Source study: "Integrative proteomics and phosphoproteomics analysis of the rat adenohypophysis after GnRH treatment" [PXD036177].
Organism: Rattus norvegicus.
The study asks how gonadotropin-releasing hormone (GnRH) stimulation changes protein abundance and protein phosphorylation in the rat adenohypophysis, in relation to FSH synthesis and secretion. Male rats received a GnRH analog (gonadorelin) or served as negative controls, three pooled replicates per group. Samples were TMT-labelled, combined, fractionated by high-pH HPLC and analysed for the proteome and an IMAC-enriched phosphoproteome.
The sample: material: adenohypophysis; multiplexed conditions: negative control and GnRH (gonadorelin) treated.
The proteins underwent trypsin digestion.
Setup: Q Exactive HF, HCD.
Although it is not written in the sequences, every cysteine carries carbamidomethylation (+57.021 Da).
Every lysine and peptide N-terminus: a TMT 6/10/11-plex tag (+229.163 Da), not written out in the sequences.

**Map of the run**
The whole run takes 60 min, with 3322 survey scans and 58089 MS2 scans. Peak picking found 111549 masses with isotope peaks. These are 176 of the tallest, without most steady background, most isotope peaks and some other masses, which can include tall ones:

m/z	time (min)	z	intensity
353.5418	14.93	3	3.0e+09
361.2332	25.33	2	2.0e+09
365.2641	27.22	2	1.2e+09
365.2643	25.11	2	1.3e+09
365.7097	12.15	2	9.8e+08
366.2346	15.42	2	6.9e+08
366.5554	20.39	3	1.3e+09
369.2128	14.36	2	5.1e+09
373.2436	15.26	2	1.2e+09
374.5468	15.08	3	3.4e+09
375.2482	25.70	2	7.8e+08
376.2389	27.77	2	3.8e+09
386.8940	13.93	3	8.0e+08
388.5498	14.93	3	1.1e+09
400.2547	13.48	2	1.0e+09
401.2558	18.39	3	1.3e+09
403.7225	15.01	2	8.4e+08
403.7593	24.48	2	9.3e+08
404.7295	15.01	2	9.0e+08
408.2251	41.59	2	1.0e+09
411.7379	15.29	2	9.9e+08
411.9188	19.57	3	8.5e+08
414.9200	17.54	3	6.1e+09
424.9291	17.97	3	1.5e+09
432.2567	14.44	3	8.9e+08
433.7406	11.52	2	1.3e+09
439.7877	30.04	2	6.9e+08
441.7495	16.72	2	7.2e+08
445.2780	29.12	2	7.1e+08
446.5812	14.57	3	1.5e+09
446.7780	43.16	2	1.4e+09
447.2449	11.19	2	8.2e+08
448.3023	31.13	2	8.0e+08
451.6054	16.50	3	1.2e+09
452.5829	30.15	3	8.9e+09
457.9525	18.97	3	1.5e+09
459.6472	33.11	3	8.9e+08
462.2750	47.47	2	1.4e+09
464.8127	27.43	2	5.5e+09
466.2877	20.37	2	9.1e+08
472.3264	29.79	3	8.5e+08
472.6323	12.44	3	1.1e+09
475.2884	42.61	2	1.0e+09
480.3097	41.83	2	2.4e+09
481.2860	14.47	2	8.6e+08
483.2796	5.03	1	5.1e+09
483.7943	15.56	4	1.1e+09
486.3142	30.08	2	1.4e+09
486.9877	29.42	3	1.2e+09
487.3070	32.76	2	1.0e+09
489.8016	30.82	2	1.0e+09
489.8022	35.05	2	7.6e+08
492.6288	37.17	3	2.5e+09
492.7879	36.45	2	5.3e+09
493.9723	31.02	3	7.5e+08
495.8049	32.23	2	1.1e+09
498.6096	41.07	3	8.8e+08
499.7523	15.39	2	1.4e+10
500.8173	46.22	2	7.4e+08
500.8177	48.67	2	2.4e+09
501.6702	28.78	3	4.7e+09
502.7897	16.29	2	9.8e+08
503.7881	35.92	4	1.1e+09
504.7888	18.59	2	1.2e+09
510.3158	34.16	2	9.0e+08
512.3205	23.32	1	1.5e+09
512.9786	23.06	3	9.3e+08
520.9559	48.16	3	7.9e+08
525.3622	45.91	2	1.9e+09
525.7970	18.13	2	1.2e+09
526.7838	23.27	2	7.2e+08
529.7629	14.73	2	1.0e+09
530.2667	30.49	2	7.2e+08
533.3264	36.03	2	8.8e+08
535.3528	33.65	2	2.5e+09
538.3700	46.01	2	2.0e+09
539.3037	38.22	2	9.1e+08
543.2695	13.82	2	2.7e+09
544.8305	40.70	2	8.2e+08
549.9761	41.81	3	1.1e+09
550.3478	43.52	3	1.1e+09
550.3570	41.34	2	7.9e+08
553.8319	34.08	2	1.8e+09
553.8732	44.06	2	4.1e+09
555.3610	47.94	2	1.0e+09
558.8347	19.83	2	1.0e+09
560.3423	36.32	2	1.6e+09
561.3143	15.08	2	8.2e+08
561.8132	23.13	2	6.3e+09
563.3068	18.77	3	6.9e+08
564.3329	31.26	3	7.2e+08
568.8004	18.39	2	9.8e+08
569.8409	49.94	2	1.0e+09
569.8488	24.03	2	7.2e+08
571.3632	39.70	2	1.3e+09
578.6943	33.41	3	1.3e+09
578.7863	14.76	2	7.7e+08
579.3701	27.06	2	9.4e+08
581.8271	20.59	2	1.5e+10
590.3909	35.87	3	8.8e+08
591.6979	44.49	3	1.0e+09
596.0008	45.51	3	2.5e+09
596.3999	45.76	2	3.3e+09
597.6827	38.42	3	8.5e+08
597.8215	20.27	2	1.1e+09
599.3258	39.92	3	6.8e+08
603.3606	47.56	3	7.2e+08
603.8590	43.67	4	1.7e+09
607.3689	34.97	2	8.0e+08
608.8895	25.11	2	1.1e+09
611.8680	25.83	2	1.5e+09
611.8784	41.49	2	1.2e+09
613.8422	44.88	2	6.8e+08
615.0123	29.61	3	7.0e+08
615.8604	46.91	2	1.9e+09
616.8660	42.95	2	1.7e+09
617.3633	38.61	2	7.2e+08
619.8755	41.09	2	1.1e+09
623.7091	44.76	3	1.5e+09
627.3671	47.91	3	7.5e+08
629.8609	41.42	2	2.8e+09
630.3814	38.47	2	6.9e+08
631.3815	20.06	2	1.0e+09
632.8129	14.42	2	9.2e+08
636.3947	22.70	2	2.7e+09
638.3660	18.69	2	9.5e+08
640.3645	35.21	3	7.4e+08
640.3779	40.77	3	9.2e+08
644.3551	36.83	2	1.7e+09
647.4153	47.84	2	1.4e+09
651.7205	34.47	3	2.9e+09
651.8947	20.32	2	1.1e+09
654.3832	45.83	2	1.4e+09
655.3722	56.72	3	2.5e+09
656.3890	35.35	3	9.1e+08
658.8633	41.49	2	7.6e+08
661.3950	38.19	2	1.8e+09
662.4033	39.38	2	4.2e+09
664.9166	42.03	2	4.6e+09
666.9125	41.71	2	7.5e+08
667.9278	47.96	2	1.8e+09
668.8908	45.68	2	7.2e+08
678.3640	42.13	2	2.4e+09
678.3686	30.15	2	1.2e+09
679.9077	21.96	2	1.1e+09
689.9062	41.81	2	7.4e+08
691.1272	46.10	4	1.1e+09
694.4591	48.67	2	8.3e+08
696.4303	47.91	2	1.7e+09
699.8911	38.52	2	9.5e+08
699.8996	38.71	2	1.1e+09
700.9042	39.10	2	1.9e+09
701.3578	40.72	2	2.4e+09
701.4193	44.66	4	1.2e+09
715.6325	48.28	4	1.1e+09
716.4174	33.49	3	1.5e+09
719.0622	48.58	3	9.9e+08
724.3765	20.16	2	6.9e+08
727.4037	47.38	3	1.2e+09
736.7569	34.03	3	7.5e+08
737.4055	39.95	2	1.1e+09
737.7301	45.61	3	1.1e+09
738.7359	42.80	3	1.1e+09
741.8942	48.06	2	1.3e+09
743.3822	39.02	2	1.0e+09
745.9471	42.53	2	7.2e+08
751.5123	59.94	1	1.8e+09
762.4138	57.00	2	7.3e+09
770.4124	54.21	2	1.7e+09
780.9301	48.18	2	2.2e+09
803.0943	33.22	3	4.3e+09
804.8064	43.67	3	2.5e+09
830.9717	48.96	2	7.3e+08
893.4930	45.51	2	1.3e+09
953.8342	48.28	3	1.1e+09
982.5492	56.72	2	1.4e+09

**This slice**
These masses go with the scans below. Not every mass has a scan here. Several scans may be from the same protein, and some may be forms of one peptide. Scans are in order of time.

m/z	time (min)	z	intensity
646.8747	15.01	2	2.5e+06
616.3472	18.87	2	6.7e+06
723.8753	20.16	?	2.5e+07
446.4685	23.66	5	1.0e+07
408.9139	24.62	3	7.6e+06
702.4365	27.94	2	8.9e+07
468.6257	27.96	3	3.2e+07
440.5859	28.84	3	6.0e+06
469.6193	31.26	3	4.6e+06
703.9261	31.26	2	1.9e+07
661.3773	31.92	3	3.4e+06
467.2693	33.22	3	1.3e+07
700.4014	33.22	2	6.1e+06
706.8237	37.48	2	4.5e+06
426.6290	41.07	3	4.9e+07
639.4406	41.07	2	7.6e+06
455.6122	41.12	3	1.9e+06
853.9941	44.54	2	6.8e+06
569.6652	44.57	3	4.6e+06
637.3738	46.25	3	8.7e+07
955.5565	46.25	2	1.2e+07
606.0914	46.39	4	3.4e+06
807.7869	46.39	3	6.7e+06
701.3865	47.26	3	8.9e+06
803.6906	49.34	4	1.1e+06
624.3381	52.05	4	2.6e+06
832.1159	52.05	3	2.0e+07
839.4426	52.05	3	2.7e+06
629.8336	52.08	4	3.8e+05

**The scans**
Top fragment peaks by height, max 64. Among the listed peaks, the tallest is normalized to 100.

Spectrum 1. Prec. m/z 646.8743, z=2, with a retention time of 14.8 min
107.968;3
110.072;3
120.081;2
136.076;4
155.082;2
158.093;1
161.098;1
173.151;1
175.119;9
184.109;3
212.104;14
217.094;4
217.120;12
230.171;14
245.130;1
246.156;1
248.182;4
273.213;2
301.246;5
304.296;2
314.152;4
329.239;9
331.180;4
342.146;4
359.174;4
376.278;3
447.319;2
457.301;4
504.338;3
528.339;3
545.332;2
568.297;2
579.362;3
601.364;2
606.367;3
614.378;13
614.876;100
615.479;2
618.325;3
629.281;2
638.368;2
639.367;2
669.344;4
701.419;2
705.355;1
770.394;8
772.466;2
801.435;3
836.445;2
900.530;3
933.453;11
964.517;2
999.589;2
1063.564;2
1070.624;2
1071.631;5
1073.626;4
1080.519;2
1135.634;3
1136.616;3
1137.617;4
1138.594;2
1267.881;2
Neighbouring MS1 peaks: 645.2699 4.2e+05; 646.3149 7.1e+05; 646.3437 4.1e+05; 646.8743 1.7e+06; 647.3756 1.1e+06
Assignment: VQANM[Oxidation]GAK, 90%
From: Methylmalonate-semialdehyde/malonate-semialdehyde dehydrogenase [acylating], mitochondrial (Aldh6a1, Q02253)
Annotation: whole tag (230.171) | a1 (301.246) | b1 (329.239) | y1 (376.278) | y2 (447.319) | b2 (457.301) | y3 (504.338) | b3 (528.339) | precursor-CH4SO++ (614.876) | precursor-NH3++ (638.368) | y5-CH4SO (701.419) | y7 (964.517)

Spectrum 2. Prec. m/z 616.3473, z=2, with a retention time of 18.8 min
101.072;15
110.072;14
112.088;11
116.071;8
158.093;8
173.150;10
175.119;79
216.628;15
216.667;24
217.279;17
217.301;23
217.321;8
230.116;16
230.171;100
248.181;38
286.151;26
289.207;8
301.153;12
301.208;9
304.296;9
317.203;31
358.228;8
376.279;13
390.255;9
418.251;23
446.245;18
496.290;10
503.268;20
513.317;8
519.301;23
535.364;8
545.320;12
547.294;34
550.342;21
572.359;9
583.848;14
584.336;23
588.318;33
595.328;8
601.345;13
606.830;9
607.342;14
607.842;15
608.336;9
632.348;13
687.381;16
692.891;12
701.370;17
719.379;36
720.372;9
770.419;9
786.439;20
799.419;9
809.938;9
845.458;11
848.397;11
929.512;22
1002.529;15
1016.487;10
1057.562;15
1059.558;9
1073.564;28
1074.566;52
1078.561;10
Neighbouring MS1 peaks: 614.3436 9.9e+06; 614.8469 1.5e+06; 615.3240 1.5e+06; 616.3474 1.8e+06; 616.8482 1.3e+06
Assignment: SEVSSPIQR, 99%
From: Pleckstrin homology domain containing A5 (Plekha5, E9PTG5)
Annotation: immonium Q (101.072) | immonium R-NH3 (112.088) | y1-NH3 (158.093) | y1 (175.119) | whole tag (230.171) | y2-NH3 (286.151) | a1 (289.207) | b1 (317.203) | a2 (418.251) | b2 (446.245) | y4-NH3 (496.290) | y4 (513.317) | b3 (545.320) | precursor-H2O++ (607.342) | precursor-NH3++ (607.842) | b4 (632.348) | y6 (687.381) | b5-H2O (701.370) | b5 (719.379) | y7 (786.439) | b7 (929.512) | b8 (1057.562)

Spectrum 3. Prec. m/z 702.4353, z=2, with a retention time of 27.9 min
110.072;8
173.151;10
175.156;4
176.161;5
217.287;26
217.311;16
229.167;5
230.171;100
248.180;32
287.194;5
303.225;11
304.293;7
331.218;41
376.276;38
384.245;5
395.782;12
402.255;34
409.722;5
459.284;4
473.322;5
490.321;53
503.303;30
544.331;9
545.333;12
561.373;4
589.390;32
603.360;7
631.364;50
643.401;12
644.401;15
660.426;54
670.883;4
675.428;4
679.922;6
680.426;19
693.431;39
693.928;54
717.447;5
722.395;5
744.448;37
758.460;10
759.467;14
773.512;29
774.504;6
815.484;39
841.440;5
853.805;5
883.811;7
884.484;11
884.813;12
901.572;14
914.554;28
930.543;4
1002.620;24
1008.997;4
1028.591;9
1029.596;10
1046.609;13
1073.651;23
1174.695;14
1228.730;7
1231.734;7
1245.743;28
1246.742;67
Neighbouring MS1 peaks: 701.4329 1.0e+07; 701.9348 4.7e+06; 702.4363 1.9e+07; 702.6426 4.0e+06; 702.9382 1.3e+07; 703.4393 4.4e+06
Assignment: TATQLAVNK, 99%
From: T-complex protein 1 subunit eta (Cct7, A0A8I6AR12)
Annotation: whole tag (230.171) | a1 (303.225) | b1 (331.218) | y1 (376.276) | b2-H2O (384.245) | b2 (402.255) | y2 (490.321) | b3 (503.303) | y3 (589.390) | b4 (631.364) | y4-NH3 (643.401) | y4 (660.426) | precursor-H2O++ (693.431) | precursor-NH3++ (693.928) | b5 (744.448) | y5 (773.512) | b6 (815.484) | y6 (901.572) | b7 (914.554) | y7 (1002.620) | b8 (1028.591) | b8 M+1 (1029.596) | y8 (1073.651)

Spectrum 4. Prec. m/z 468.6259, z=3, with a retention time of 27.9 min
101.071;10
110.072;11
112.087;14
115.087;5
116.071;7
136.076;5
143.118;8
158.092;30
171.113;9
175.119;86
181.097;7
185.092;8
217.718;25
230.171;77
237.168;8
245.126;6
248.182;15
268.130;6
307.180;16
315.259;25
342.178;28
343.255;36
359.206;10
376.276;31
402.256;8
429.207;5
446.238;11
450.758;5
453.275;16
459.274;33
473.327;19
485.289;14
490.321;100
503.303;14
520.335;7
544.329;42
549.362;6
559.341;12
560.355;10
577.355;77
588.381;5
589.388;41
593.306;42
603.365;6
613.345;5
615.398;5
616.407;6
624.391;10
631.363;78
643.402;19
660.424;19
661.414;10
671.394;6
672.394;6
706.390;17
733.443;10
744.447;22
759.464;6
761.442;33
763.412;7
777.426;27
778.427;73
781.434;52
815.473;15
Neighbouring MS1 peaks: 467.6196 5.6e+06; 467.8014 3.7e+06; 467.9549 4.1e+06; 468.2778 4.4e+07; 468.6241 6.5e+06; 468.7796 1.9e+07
Same neutral mass as scan 3, at another charge and at about the same time. Shared peaks include scan 3's b2, b3, b4, b5, y1, y2, y3 and y4.
Assignment: TATQLAVNK, 99%
From: T-complex protein 1 subunit eta (Cct7, A0A8I6AR12)
Annotation: immonium Q (101.071) | whole tag (230.171) | y1 (376.276) | b2 (402.256) | b3-H2O (485.289) | y2 (490.321) | b3 (503.303) | y3 (589.388) | a4 (603.365) | b4 (631.363) | y4-NH3 (643.402) | y4 (660.424) | b5 (744.447)

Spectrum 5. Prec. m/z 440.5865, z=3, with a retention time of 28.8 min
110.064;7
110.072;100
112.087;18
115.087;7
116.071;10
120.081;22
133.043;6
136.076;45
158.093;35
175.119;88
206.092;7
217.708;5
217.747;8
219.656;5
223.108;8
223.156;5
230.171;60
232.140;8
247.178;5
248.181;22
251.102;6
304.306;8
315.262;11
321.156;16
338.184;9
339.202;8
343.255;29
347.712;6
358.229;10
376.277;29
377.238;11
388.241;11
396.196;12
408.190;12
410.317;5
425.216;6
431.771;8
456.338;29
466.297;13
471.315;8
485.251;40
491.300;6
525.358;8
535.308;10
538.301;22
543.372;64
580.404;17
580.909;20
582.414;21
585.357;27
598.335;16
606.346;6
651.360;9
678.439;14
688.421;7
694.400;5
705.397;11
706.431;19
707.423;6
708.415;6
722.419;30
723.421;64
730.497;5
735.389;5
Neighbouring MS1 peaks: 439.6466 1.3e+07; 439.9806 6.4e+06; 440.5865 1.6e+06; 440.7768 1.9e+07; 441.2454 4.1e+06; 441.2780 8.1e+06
Assignment: QINHIFYR, 99%
From: Serine/threonine-protein phosphatase 2A 56 kDa regulatory subunit (Ppp2r5d, A0A8I6A6K6)
Annotation: immonium H (110.072) | immonium R-NH3 (112.087) | immonium F (120.081) | immonium Y (136.076) | y1-NH3 (158.093) | y1 (175.119) | whole tag (230.171) | y2-NH3 (321.156) | y2 (338.184) | b1 (358.229) | y6++ (425.216) | b2 (471.315) | y3 (485.251) | b3 (585.357) | y4 (598.335) | b4-NH3 (705.397) | b4 (722.419) | y5 (735.389)

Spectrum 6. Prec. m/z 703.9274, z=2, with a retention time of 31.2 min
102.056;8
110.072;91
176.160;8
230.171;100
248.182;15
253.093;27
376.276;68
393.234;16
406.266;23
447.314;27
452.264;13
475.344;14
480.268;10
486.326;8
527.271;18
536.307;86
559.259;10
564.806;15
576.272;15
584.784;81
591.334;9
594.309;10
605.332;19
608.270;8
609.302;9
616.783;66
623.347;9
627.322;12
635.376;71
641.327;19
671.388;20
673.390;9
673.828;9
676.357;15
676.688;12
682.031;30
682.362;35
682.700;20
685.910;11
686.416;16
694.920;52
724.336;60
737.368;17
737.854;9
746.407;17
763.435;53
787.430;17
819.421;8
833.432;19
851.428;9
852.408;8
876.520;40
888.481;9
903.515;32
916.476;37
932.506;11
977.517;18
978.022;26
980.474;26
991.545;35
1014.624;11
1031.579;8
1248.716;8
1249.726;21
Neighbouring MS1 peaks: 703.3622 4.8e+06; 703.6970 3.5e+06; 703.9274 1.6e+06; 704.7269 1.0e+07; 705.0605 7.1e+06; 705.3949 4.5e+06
Assignment: YSGGPQIVK, 90%
From: Serine/threonine-protein phosphatase 2A 56 kDa regulatory subunit (Ppp2r5d, A0A8I6A6K6)
Annotation: whole tag (230.171) | y1 (376.276) | b1 (393.234) | y2 (475.344) | b2 (480.268) | b4 (594.309) | precursor-H2O++ (694.920) | b6 (819.421) | b7 (932.506) | y8 (1014.624) | b8 (1031.579)
Looks chimeric with: M[Oxidation]FVNNEHDLQVCK, charge 3, m/z 703.36; its peaks: y2 (536.307) | b3 (623.347) | y3 (635.376) | y4 (763.435) | b5 (851.428) | y5 (876.520) | b6 (980.474) | y6 (991.545)

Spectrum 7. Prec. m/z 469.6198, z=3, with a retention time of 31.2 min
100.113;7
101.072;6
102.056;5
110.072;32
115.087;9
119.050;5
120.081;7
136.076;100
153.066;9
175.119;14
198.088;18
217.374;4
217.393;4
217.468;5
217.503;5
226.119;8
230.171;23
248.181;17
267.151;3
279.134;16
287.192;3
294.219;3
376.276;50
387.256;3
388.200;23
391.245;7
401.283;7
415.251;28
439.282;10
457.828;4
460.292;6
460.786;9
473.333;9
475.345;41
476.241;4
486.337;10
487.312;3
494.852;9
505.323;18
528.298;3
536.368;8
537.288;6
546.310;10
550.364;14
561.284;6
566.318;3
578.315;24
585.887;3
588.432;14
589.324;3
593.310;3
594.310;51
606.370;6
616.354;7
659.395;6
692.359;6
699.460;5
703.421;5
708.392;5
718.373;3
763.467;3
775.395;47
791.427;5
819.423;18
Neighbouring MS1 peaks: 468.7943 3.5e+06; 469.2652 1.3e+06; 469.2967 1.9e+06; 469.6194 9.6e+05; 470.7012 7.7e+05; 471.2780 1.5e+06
The same neutral mass as scan 6, in a different charge state and at about the same time. Recurring here: that scan's b4, b6, y1 and y2.
Assignment: YSGGPQIVK, 99%
From: Serine/threonine-protein phosphatase 2A 56 kDa regulatory subunit (Ppp2r5d, A0A8I6A6K6)
Annotation: immonium Q (101.072) | immonium Y (136.076) | whole tag (230.171) | y1 (376.276) | y2 (475.345) | b3 (537.288) | a4 (566.318) | y3 (588.432) | b4 (594.310) | y4-NH3 (699.460) | a6 (791.427) | b6 (819.423)

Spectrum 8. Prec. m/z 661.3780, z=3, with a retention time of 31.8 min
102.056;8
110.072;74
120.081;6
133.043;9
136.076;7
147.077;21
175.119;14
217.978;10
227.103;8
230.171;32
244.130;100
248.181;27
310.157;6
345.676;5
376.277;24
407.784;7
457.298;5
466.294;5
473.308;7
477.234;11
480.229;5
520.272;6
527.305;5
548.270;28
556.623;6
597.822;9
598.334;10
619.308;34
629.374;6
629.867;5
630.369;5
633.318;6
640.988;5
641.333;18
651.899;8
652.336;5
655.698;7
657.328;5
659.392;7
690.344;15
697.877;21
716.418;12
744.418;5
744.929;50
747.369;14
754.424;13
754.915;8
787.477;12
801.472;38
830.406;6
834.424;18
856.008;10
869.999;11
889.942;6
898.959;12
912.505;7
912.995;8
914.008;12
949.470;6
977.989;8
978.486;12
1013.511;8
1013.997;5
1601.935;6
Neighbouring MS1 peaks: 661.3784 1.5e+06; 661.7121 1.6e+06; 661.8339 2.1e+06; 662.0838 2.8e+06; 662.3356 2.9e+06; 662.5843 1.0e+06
Assignment: QVKPYVEEGLHPQ, 99%
From: T-complex protein 1 subunit eta (Cct7, A0A8I6AR12)
Annotation: immonium E (102.056) | immonium H (110.072) | immonium Y (136.076) | y1 (147.077) | y2-NH3 (227.103) | whole tag (230.171) | y2 (244.130) | b3++ (407.784) | b2 (457.298) | b7++ (651.899) | precursor-NH3+++ (655.698) | b8++ (716.418) | b9++ (744.929) | b10++ (801.472) | b11++ (869.999) | b10 (1601.935)

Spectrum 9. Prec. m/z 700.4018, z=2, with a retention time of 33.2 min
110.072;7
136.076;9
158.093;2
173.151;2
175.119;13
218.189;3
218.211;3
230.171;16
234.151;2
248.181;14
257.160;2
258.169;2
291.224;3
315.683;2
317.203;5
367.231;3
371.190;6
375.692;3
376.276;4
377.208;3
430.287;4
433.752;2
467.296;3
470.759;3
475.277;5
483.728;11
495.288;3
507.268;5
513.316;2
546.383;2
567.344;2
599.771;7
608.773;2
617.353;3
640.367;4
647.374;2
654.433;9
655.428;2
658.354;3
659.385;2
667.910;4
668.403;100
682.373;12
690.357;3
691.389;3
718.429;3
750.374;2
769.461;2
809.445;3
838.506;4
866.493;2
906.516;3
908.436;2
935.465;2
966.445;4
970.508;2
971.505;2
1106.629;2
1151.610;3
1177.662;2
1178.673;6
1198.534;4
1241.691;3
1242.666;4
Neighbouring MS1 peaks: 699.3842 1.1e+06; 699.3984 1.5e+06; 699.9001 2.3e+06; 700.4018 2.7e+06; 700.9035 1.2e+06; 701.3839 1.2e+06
Assignment: SLHDAIM[Oxidation]IVR, 99%
From: T-complex protein 1 subunit eta (Cct7, A0A8I6AR12)
Annotation: immonium H (110.072) | y1-NH3 (158.093) | y1 (175.119) | whole tag (230.171) | y2-NH3 (257.160) | y5-NH3++ (315.683) | b1 (317.203) | b5++ (377.208) | b2 (430.287) | b6++ (433.752) | b7++ (507.268) | b3 (567.344) | y6-CH4SO (654.433) | precursor-CH4SO++ (668.403) | b4 (682.373) | precursor-H2O++ (691.389) | y6 (718.429) | y7-CH4SO (769.461) | b6 (866.493) | y8-CH4SO (906.516) | y8 (970.508) | y8 M+1 (971.505)

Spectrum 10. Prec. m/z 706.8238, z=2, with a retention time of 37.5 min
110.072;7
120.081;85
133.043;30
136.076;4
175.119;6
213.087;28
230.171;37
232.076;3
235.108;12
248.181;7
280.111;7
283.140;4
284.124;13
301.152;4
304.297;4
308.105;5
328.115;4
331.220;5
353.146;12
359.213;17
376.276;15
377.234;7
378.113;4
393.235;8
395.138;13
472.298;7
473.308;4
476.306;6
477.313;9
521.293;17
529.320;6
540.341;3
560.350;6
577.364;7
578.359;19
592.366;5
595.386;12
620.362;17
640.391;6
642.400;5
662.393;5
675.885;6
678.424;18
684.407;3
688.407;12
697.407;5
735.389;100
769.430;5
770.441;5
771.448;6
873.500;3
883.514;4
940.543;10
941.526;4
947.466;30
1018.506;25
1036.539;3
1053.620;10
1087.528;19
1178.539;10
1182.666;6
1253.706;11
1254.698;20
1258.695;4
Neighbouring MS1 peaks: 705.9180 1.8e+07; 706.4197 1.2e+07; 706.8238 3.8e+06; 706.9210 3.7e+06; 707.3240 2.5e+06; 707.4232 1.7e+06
Assignment: unidentified
Some peaks fit a peptide that may have been co-isolated: ELGLETYK, charge 2, m/z 705.92; its peaks: y1 (376.276) | b2 (472.298) | b3 (529.320) | y3 (640.391) | b4 (642.400) | y4 (769.430) | b5 (771.448)

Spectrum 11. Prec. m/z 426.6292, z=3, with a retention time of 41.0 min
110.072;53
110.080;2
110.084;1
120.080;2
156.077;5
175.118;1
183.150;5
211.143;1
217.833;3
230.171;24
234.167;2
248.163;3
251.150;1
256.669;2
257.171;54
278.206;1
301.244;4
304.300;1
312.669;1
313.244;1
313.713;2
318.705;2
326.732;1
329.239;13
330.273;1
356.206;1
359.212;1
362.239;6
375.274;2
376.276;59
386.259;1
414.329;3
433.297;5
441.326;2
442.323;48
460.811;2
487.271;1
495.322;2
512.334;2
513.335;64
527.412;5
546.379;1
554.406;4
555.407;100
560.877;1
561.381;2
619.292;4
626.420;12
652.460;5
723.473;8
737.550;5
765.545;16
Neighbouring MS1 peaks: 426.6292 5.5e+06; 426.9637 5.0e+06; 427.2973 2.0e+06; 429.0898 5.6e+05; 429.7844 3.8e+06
Assignment: VLLPLHK, 99%
From: Serine/threonine-protein phosphatase 2A 56 kDa regulatory subunit (Ppp2r5d, A0A8I6A6K6)
Annotation: immonium H (110.072) | internal-LP-CO (183.150) | internal-LP (211.143) | whole tag (230.171) | internal-LH (251.150) | y2++ (257.171) | a1 (301.244) | y3++ (313.713) | b1 (329.239) | y4++ (362.239) | y1 (376.276) | a2 (414.329) | b2 (442.323) | y2-H2O (495.322) | y2 (513.335) | a3 (527.412) | b3 (555.407) | y3 (626.420) | b4 (652.460) | y4 (723.473) | a5 (737.550) | b5 (765.545)

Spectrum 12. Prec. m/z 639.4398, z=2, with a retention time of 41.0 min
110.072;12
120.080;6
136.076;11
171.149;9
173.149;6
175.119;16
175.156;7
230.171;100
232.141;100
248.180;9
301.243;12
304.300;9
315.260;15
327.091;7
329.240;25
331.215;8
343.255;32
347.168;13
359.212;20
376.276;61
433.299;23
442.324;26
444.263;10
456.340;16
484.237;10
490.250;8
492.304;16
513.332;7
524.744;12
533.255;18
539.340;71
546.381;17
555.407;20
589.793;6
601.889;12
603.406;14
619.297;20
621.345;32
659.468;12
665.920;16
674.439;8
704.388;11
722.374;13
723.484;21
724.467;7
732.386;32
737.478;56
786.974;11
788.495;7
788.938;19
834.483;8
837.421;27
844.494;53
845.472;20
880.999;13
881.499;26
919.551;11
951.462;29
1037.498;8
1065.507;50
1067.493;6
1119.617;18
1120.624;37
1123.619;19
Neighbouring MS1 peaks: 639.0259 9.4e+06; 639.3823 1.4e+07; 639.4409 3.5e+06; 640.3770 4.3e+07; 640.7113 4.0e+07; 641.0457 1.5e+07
The same neutral mass as scan 11, in a different charge state and at about the same time. Recurring here: scan 11's b1, b2, b3, y1 and y2.
Assignment: VLLPLHK, 90%
From: Serine/threonine-protein phosphatase 2A 56 kDa regulatory subunit (Ppp2r5d, A0A8I6A6K6)
Annotation: immonium H (110.072) | whole tag (230.171) | a1 (301.243) | b1 (329.240) | y1 (376.276) | b2 (442.324) | y2 (513.332) | b3 (555.407)
Looks chimeric with: VYETDNNIVVYK, charge 3, m/z 639.03; its peaks: b2 (492.304) | y2 (539.340) | b3 (621.345) | y4 (737.478) | b5 (837.421) | b6 (951.462) | b7 (1065.507)

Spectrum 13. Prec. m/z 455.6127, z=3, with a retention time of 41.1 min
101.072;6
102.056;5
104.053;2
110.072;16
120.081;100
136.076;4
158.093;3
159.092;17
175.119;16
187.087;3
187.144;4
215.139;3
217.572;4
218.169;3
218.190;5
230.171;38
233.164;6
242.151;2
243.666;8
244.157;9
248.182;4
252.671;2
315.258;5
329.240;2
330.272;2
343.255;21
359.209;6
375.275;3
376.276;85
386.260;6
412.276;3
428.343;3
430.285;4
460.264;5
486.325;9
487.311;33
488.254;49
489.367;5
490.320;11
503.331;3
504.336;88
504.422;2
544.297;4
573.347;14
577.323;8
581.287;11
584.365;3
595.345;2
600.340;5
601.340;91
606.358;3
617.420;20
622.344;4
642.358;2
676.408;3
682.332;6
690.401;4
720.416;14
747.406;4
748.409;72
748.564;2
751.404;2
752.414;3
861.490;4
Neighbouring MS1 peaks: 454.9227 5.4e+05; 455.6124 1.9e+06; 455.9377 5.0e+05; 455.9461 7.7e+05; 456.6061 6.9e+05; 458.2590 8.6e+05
Assignment: EELFIQK, 99%
From: Serine/threonine-protein phosphatase 2A 56 kDa regulatory subunit (Ppp2r5d, A0A8I6A6K6)
Annotation: immonium Q (101.072) | immonium E (102.056) | immonium F (120.081) | whole tag (230.171) | internal-IQ (242.151) | y2-NH3++ (244.157) | y2++ (252.671) | y1 (376.276) | a2 (460.264) | y2-H2O (486.325) | y2-NH3 (487.311) | b2 (488.254) | y2 (504.336) | a3 (573.347) | b3 (601.340) | y3 (617.420) | a4 (720.416) | b4 (748.409) | b5 (861.490)

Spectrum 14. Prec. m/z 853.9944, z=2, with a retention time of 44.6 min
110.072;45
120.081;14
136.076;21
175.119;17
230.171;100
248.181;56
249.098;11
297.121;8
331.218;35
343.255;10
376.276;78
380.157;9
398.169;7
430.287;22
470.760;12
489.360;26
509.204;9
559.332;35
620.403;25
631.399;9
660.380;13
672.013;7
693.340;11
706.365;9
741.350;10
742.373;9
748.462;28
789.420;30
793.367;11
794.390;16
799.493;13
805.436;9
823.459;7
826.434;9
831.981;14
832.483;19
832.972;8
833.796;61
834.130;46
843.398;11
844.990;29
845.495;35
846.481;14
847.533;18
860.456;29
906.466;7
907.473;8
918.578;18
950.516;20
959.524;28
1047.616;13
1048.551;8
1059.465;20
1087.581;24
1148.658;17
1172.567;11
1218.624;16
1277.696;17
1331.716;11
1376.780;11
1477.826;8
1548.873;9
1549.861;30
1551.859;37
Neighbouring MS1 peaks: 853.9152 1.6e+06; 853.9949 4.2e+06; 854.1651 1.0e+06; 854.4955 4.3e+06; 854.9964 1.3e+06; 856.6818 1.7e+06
Assignment: TVETEAVQMLK, 99%
From: Serine/threonine-protein phosphatase 2A 56 kDa regulatory subunit (Ppp2r5d, A0A8I6A6K6)
Annotation: whole tag (230.171) | b1 (331.218) | y1 (376.276) | b2 (430.287) | y2 (489.360) | b3 (559.332) | y3 (620.403) | b4 (660.380) | y4 (748.462) | b5 (789.420) | precursor-H2O++ (844.990) | precursor-H2O++ M+1 (845.495) | y5 (847.533) | b6 (860.456) | y6 (918.578) | b7 (959.524) | y7 (1047.616) | b8 (1087.581) | y8 (1148.658) | b9 (1218.624) | y9 (1277.696) | b10 (1331.716) | y10 (1376.780)

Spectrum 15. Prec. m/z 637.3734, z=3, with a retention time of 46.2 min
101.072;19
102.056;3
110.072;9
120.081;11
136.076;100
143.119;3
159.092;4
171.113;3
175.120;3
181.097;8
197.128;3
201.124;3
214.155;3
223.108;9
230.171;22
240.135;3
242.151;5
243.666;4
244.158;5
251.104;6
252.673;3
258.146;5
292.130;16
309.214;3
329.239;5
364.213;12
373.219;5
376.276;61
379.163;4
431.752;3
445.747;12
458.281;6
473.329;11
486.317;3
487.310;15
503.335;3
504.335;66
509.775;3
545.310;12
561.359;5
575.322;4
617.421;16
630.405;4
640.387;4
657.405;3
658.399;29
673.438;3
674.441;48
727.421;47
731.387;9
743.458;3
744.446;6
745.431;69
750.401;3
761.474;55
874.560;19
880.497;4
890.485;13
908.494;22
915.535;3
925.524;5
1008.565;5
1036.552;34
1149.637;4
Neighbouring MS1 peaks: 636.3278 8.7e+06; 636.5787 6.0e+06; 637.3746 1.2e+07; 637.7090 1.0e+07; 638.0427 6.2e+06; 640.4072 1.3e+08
Assignment: VESLSYQLSGLQK, 99%
From: Lamin B2 (Lmnb2, A0A8I5ZMS1)
Annotation: immonium Q (101.072) | immonium E (102.056) | immonium Y (136.076) | internal-GL-CO (143.119) | internal-GL (171.113) | internal-SL (201.124) | internal-QL-CO (214.155) | internal-SY-CO (223.108) | whole tag (230.171) | internal-LSG-H2O (240.135) | internal-QL (242.151) | y2-NH3++ (244.158) | internal-SY (251.104) | y2++ (252.673) | internal-LSG (258.146) | internal-YQ (292.130) | y3++ (309.214) | b1 (329.239) | y1 (376.276) | internal-SYQ (379.163) | b2 (458.281) | y2-NH3 (487.310) | y2 (504.335) | b3 (545.310) | y3 (617.421) | a4 (630.405) | b4-H2O (640.387) | b4 (658.399) | y4 (674.441) | b5-H2O (727.421) | y5-H2O (743.458) | y5-NH3 (744.446) | b5 (745.431) | y5 (761.474) | y6 (874.560) | a6 (880.497) | b6-H2O (890.485) | b6 (908.494) | a7 (1008.565) | b7 (1036.552) | b8 (1149.637)

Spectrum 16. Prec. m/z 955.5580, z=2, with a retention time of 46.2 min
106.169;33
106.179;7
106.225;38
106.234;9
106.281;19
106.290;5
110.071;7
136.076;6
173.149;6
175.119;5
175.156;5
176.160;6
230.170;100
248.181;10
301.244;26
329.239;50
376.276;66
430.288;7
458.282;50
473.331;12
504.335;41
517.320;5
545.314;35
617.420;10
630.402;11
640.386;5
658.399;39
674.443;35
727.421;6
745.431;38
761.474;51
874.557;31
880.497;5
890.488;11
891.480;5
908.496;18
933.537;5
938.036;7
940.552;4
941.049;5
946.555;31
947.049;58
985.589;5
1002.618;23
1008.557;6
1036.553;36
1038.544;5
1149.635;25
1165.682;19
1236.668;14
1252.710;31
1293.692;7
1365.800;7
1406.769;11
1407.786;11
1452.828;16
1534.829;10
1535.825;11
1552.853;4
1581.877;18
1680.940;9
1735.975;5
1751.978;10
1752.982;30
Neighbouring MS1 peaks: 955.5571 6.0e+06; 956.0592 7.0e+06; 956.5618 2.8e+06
Same neutral mass as scan 15, in a different charge state and at about the same time. Recurring here: scan 15's b7, b8, y1, y2, y3, y4, y5 and y6.
Assignment: VESLSYQLSGLQK, 99%
From: Lamin B2 (Lmnb2, A0A8I5ZMS1)
Annotation: immonium Y (136.076) | whole tag (230.170) | a1 (301.244) | b1 (329.239) | y1 (376.276) | a2 (430.288) | b2 (458.282) | y2 (504.335) | a3 (517.320) | b3 (545.314) | y3 (617.420) | a4 (630.402) | b4-H2O (640.386) | b4 (658.399) | y4 (674.443) | b5-H2O (727.421) | b5 (745.431) | y5 (761.474) | y6 (874.557) | a6 (880.497) | b6-H2O (890.488) | b6 (908.496) | precursor-H2O++ (946.555) | precursor-NH3++ (947.049) | y7-NH3 (985.589) | y7 (1002.618) | a7 (1008.557) | b7 (1036.553) | b8 (1149.635) | y8 (1165.682) | b9 (1236.668) | y9 (1252.710) | b10 (1293.692) | y10 (1365.800) | b11 (1406.769) | y11 (1452.828) | b12 (1534.829) | b12 M+1 (1535.825) | y12 (1581.877)

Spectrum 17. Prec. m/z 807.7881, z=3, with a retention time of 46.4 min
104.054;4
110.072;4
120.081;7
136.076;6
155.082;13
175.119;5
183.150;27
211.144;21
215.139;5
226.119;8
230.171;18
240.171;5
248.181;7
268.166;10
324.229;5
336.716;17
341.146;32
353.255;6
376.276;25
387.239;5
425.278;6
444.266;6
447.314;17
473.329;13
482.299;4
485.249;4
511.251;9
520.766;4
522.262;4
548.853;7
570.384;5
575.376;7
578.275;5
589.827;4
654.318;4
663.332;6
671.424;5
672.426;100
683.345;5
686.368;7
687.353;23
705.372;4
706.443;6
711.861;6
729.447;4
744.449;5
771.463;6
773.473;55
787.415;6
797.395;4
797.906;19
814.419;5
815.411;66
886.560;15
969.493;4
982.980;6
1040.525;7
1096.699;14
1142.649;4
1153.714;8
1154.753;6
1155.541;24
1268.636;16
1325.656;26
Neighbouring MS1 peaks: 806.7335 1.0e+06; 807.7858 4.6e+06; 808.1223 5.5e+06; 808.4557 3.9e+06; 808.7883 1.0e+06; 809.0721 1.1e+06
Assignment: VN[Deamidated]AGDQPGADLGPLITPQAK, 95%
From: Methylmalonate-semialdehyde/malonate-semialdehyde dehydrogenase [acylating], mitochondrial (Aldh6a1, Q02253)
Annotation: internal-PG (155.082) | internal-PL-CO (183.150) | internal-PL (211.144) | internal-IT (215.139) | internal-QP (226.119) | whole tag (230.171) | internal-LGP (268.166) | internal-PLI (324.229) | y4++ (336.716) | internal-DQP (341.146) | y1 (376.276) | y5++ (387.239) | internal-PLIT (425.278) | b2 (444.266) | y2 (447.314) | internal-PGADLG (511.251) | y8++ (548.853) | y3 (575.376) | y4 (672.426) | b5 (687.353) | y5 (773.473) | a6 (787.415) | b6-H2O (797.395) | b6 (815.411) | y6 (886.560) | b8 (969.493) | b9 (1040.525) | y8 (1096.699) | y9 (1153.714) | b10 (1155.541) | b11 (1268.636) | b12 (1325.656)

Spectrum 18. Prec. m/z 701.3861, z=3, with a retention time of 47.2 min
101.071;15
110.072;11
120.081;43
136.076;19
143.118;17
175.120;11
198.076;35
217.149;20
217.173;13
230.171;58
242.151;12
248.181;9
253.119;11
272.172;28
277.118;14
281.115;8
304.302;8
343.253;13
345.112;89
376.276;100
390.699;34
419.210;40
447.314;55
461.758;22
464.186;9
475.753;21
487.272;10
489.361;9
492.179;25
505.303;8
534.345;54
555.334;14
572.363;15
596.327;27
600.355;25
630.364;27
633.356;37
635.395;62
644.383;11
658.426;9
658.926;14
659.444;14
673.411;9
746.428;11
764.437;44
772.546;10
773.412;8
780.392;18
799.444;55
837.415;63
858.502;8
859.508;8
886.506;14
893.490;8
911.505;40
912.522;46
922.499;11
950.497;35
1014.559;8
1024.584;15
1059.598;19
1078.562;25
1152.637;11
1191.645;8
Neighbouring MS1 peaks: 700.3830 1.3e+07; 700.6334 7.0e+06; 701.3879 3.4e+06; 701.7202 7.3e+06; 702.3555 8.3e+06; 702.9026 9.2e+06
Assignment: FAGQM[Oxidation]GIQLFETSAK, 99%
From: Ras-related protein Rab-35 (Rab35, Q5U316)
Annotation: immonium Q (101.071) | immonium F (120.081) | whole tag (230.171) | internal-IQ (242.151) | internal-FE (277.118) | y1 (376.276) | y2 (447.314) | b3 (505.303) | y3 (534.345) | b4 (633.356) | y4 (635.395) | y5-H2O (746.428) | y5 (764.437) | b6-CH4SO (773.412) | b5 (780.392) | b6 (837.415) | b7-CH4SO (886.506) | y6-H2O (893.490) | y6 (911.505) | a7 (922.499) | b7 (950.497) | b8-CH4SO (1014.559) | y7 (1024.584) | b8 (1078.562) | y8 (1152.637) | b9 (1191.645)

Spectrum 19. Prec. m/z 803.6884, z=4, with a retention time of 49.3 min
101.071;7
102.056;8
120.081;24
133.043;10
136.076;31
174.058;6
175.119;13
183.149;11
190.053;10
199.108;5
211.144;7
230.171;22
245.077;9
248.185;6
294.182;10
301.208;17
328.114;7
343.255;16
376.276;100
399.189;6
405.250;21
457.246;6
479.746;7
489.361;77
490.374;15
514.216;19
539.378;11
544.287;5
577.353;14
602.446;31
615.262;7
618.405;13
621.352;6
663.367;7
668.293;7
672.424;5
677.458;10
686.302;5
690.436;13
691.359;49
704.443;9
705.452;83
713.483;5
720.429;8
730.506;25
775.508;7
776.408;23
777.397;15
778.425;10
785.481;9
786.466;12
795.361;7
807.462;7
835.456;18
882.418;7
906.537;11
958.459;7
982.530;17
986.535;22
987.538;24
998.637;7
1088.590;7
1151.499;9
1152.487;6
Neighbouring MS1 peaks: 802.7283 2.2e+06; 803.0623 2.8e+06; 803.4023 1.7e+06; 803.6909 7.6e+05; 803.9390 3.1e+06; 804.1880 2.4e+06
Assignment: APPPLPPVYSM[Oxidation]ETETPTAEDIQLLK, 90%
From: Serine/threonine-protein phosphatase 2A 56 kDa regulatory subunit (Ppp2r5d, A0A8I6A6K6)
Annotation: immonium Q (101.071) | immonium E (102.056) | immonium Y (136.076) | whole tag (230.171) | internal-PPV (294.182) | b1 (301.208) | y1 (376.276) | internal-PTAE (399.189) | internal-PPPL (405.250) | internal-PPVY (457.246) | y2 (489.361) | internal-PTAED (514.216) | y3 (602.446) | a5 (677.458) | b5 (705.452) | y4-NH3 (713.483) | y11-H2O++ (720.429) | y4 (730.506) | b8 (998.637)

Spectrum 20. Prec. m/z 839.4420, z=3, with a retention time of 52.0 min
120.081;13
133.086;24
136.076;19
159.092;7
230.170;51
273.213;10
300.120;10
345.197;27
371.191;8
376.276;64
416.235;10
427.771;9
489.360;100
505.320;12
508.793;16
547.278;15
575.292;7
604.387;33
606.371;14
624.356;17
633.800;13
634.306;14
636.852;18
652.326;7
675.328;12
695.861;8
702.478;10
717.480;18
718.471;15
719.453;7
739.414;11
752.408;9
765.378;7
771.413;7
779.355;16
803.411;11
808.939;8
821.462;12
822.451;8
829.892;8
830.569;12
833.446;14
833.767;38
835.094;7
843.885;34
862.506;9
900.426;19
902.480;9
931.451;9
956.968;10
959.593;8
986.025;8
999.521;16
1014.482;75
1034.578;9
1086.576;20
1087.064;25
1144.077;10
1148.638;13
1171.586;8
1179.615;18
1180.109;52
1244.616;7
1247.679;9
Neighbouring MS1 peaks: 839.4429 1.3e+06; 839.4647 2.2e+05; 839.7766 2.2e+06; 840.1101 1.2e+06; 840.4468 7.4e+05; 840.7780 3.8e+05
Assignment: unassigned

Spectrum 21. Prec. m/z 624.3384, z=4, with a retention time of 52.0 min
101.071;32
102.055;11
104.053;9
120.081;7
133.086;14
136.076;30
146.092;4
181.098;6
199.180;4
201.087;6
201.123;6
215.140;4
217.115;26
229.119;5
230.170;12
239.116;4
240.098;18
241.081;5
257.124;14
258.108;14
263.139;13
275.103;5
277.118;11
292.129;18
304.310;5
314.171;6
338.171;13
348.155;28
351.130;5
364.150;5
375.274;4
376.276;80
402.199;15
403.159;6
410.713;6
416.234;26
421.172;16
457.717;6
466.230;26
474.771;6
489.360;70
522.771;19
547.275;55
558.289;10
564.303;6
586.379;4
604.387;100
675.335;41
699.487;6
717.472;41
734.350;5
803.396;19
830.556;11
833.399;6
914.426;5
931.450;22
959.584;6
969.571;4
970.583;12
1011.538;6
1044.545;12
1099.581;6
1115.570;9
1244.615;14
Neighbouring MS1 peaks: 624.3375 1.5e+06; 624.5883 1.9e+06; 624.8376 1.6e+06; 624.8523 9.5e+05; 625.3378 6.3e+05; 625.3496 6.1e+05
Assignment: DAMQQQLAEYQELLDIK, 99%
From: Lamin B2 (Lmnb2, A0A8I5ZMS1)
Annotation: immonium Q (101.071) | immonium E (102.055) | immonium M (104.053) | immonium Y (136.076) | internal-AE (201.087) | internal-LD-CO (201.123) | internal-LD (229.119) | whole tag (230.170) | internal-QE-H2O (240.098) | internal-QQ (257.124) | internal-QE (258.108) | internal-YQ (292.129) | internal-LAE (314.171) | internal-AEY (364.150) | y1 (376.276) | internal-EYQ-H2O (403.159) | b2 (416.234) | internal-EYQ (421.172) | y2 (489.360) | b3 (547.275) | y3-H2O (586.379) | y3 (604.387) | b4 (675.335) | y4 (717.472) | b5 (803.396) | y5 (830.556) | b6-NH3 (914.426) | b6 (931.450) | b7 (1044.545) | b8 (1115.570) | b9 (1244.615)

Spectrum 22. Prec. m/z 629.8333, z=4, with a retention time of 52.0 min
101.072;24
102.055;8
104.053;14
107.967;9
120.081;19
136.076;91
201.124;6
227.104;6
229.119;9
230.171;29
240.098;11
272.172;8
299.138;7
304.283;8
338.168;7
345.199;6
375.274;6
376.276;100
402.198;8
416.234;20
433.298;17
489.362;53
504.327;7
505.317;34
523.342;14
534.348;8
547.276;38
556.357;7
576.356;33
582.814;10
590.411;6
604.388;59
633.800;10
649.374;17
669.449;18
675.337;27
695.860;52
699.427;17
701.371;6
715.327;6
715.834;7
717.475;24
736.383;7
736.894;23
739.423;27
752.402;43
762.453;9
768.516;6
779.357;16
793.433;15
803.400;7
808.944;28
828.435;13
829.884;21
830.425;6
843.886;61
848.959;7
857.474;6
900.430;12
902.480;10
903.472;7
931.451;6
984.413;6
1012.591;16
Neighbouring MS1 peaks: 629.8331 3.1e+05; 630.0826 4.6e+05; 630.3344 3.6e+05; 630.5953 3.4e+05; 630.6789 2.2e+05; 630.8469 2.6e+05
Compared with scan 21, the neutral mass is about 21.98 Da heavier. The peaks in common include that scan's b3, b4, b5, b6, y1, y2, y3 and y4.
Assignment: DAMQQQLAEYQELLDIK with a sodium ion in place of a proton (+21.982 Da) (unlocalised), 90%
From: Lamin B2 (Lmnb2, A0A8I5ZMS1)
Annotation: immonium Q (101.072) | immonium E (102.055) | immonium M (104.053) | immonium Y (136.076) | internal-LD-CO (201.124) | internal-LD (229.119) | whole tag (230.171) | b1 (345.199) | y1 (376.276) | b2 (416.234) | y2 (489.362) | b3 (547.276) | y3 (604.388) | b4 (675.337) | y9++ (701.371) | y4 (717.475) | y10++ (736.894) | y11++ (793.433) | b5 (803.400) | y12-NH3++ (848.959) | y12++ (857.474) | b6 (931.451)

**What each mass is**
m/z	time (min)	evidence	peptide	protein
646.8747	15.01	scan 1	VQANM[Oxidation]GAK	Aldh6a1
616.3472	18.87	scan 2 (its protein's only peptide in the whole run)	SEVSSPIQR	Plekha5 (rests on one peptide)
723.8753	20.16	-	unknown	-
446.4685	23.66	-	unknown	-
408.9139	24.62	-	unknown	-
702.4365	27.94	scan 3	TATQLAVNK	Cct7
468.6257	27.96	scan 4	TATQLAVNK	Cct7
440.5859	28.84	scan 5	QINHIFYR	Ppp2r5d
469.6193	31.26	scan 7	YSGGPQIVK	Ppp2r5d
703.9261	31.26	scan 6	YSGGPQIVK	Ppp2r5d
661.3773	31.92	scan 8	QVKPYVEEGLHPQ	Cct7
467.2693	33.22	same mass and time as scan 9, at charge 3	SLHDAIM[Oxidation]IVR	Cct7
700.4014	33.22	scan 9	SLHDAIM[Oxidation]IVR	Cct7
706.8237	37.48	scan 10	unknown	-
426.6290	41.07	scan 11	VLLPLHK	Ppp2r5d
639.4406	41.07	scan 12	VLLPLHK	Ppp2r5d
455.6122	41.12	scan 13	EELFIQK	Ppp2r5d
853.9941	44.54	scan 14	TVETEAVQMLK	Ppp2r5d
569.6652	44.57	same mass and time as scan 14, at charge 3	TVETEAVQMLK	Ppp2r5d
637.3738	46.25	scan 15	VESLSYQLSGLQK	Lmnb2
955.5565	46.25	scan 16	VESLSYQLSGLQK	Lmnb2
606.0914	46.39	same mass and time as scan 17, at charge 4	VN[Deamidated]AGDQPGADLGPLITPQAK	Aldh6a1
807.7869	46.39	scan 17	VN[Deamidated]AGDQPGADLGPLITPQAK	Aldh6a1
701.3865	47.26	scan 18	FAGQM[Oxidation]GIQLFETSAK	Rab35
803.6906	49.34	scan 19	APPPLPPVYSM[Oxidation]ETETPTAEDIQLLK	Ppp2r5d
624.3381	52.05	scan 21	DAMQQQLAEYQELLDIK	Lmnb2
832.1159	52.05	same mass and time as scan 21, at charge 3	DAMQQQLAEYQELLDIK	Lmnb2
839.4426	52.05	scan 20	unknown	-
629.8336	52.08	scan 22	DAMQQQLAEYQELLDIK, carrying a sodium ion in place of a proton (+21.982 Da) at an undetermined site	Lmnb2

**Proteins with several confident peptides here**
- Scans 1 and 17: 2 peptides of Methylmalonate-semialdehyde/malonate-semialdehyde dehydrogenase [acylating], mitochondrial (Aldh6a1, Q02253). These scans cover residues 280-287 and 345-364 of its 535 residues.
- Scans 3, 4, 8 and 9: 3 peptides of T-complex protein 1 subunit eta (Cct7, A0A8I6AR12). These scans cover residues 107-119, 127-135 and 388-397 of its 544 residues.
- Scans 5, 6, 7, 11, 12, 13, 14 and 19: 6 peptides of Serine/threonine-protein phosphatase 2A 56 kDa regulatory subunit (Ppp2r5d, A0A8I6A6K6). These scans cover residues 143-151, 184-190, 348-355, 395-401, 593-617 and 619-629 of its 671 residues.
- Scans 15, 16, 21 and 22: 2 peptides of Lamin B2 (Lmnb2, A0A8I5ZMS1). These scans cover residues 310-322 and 361-377 of its 585 residues.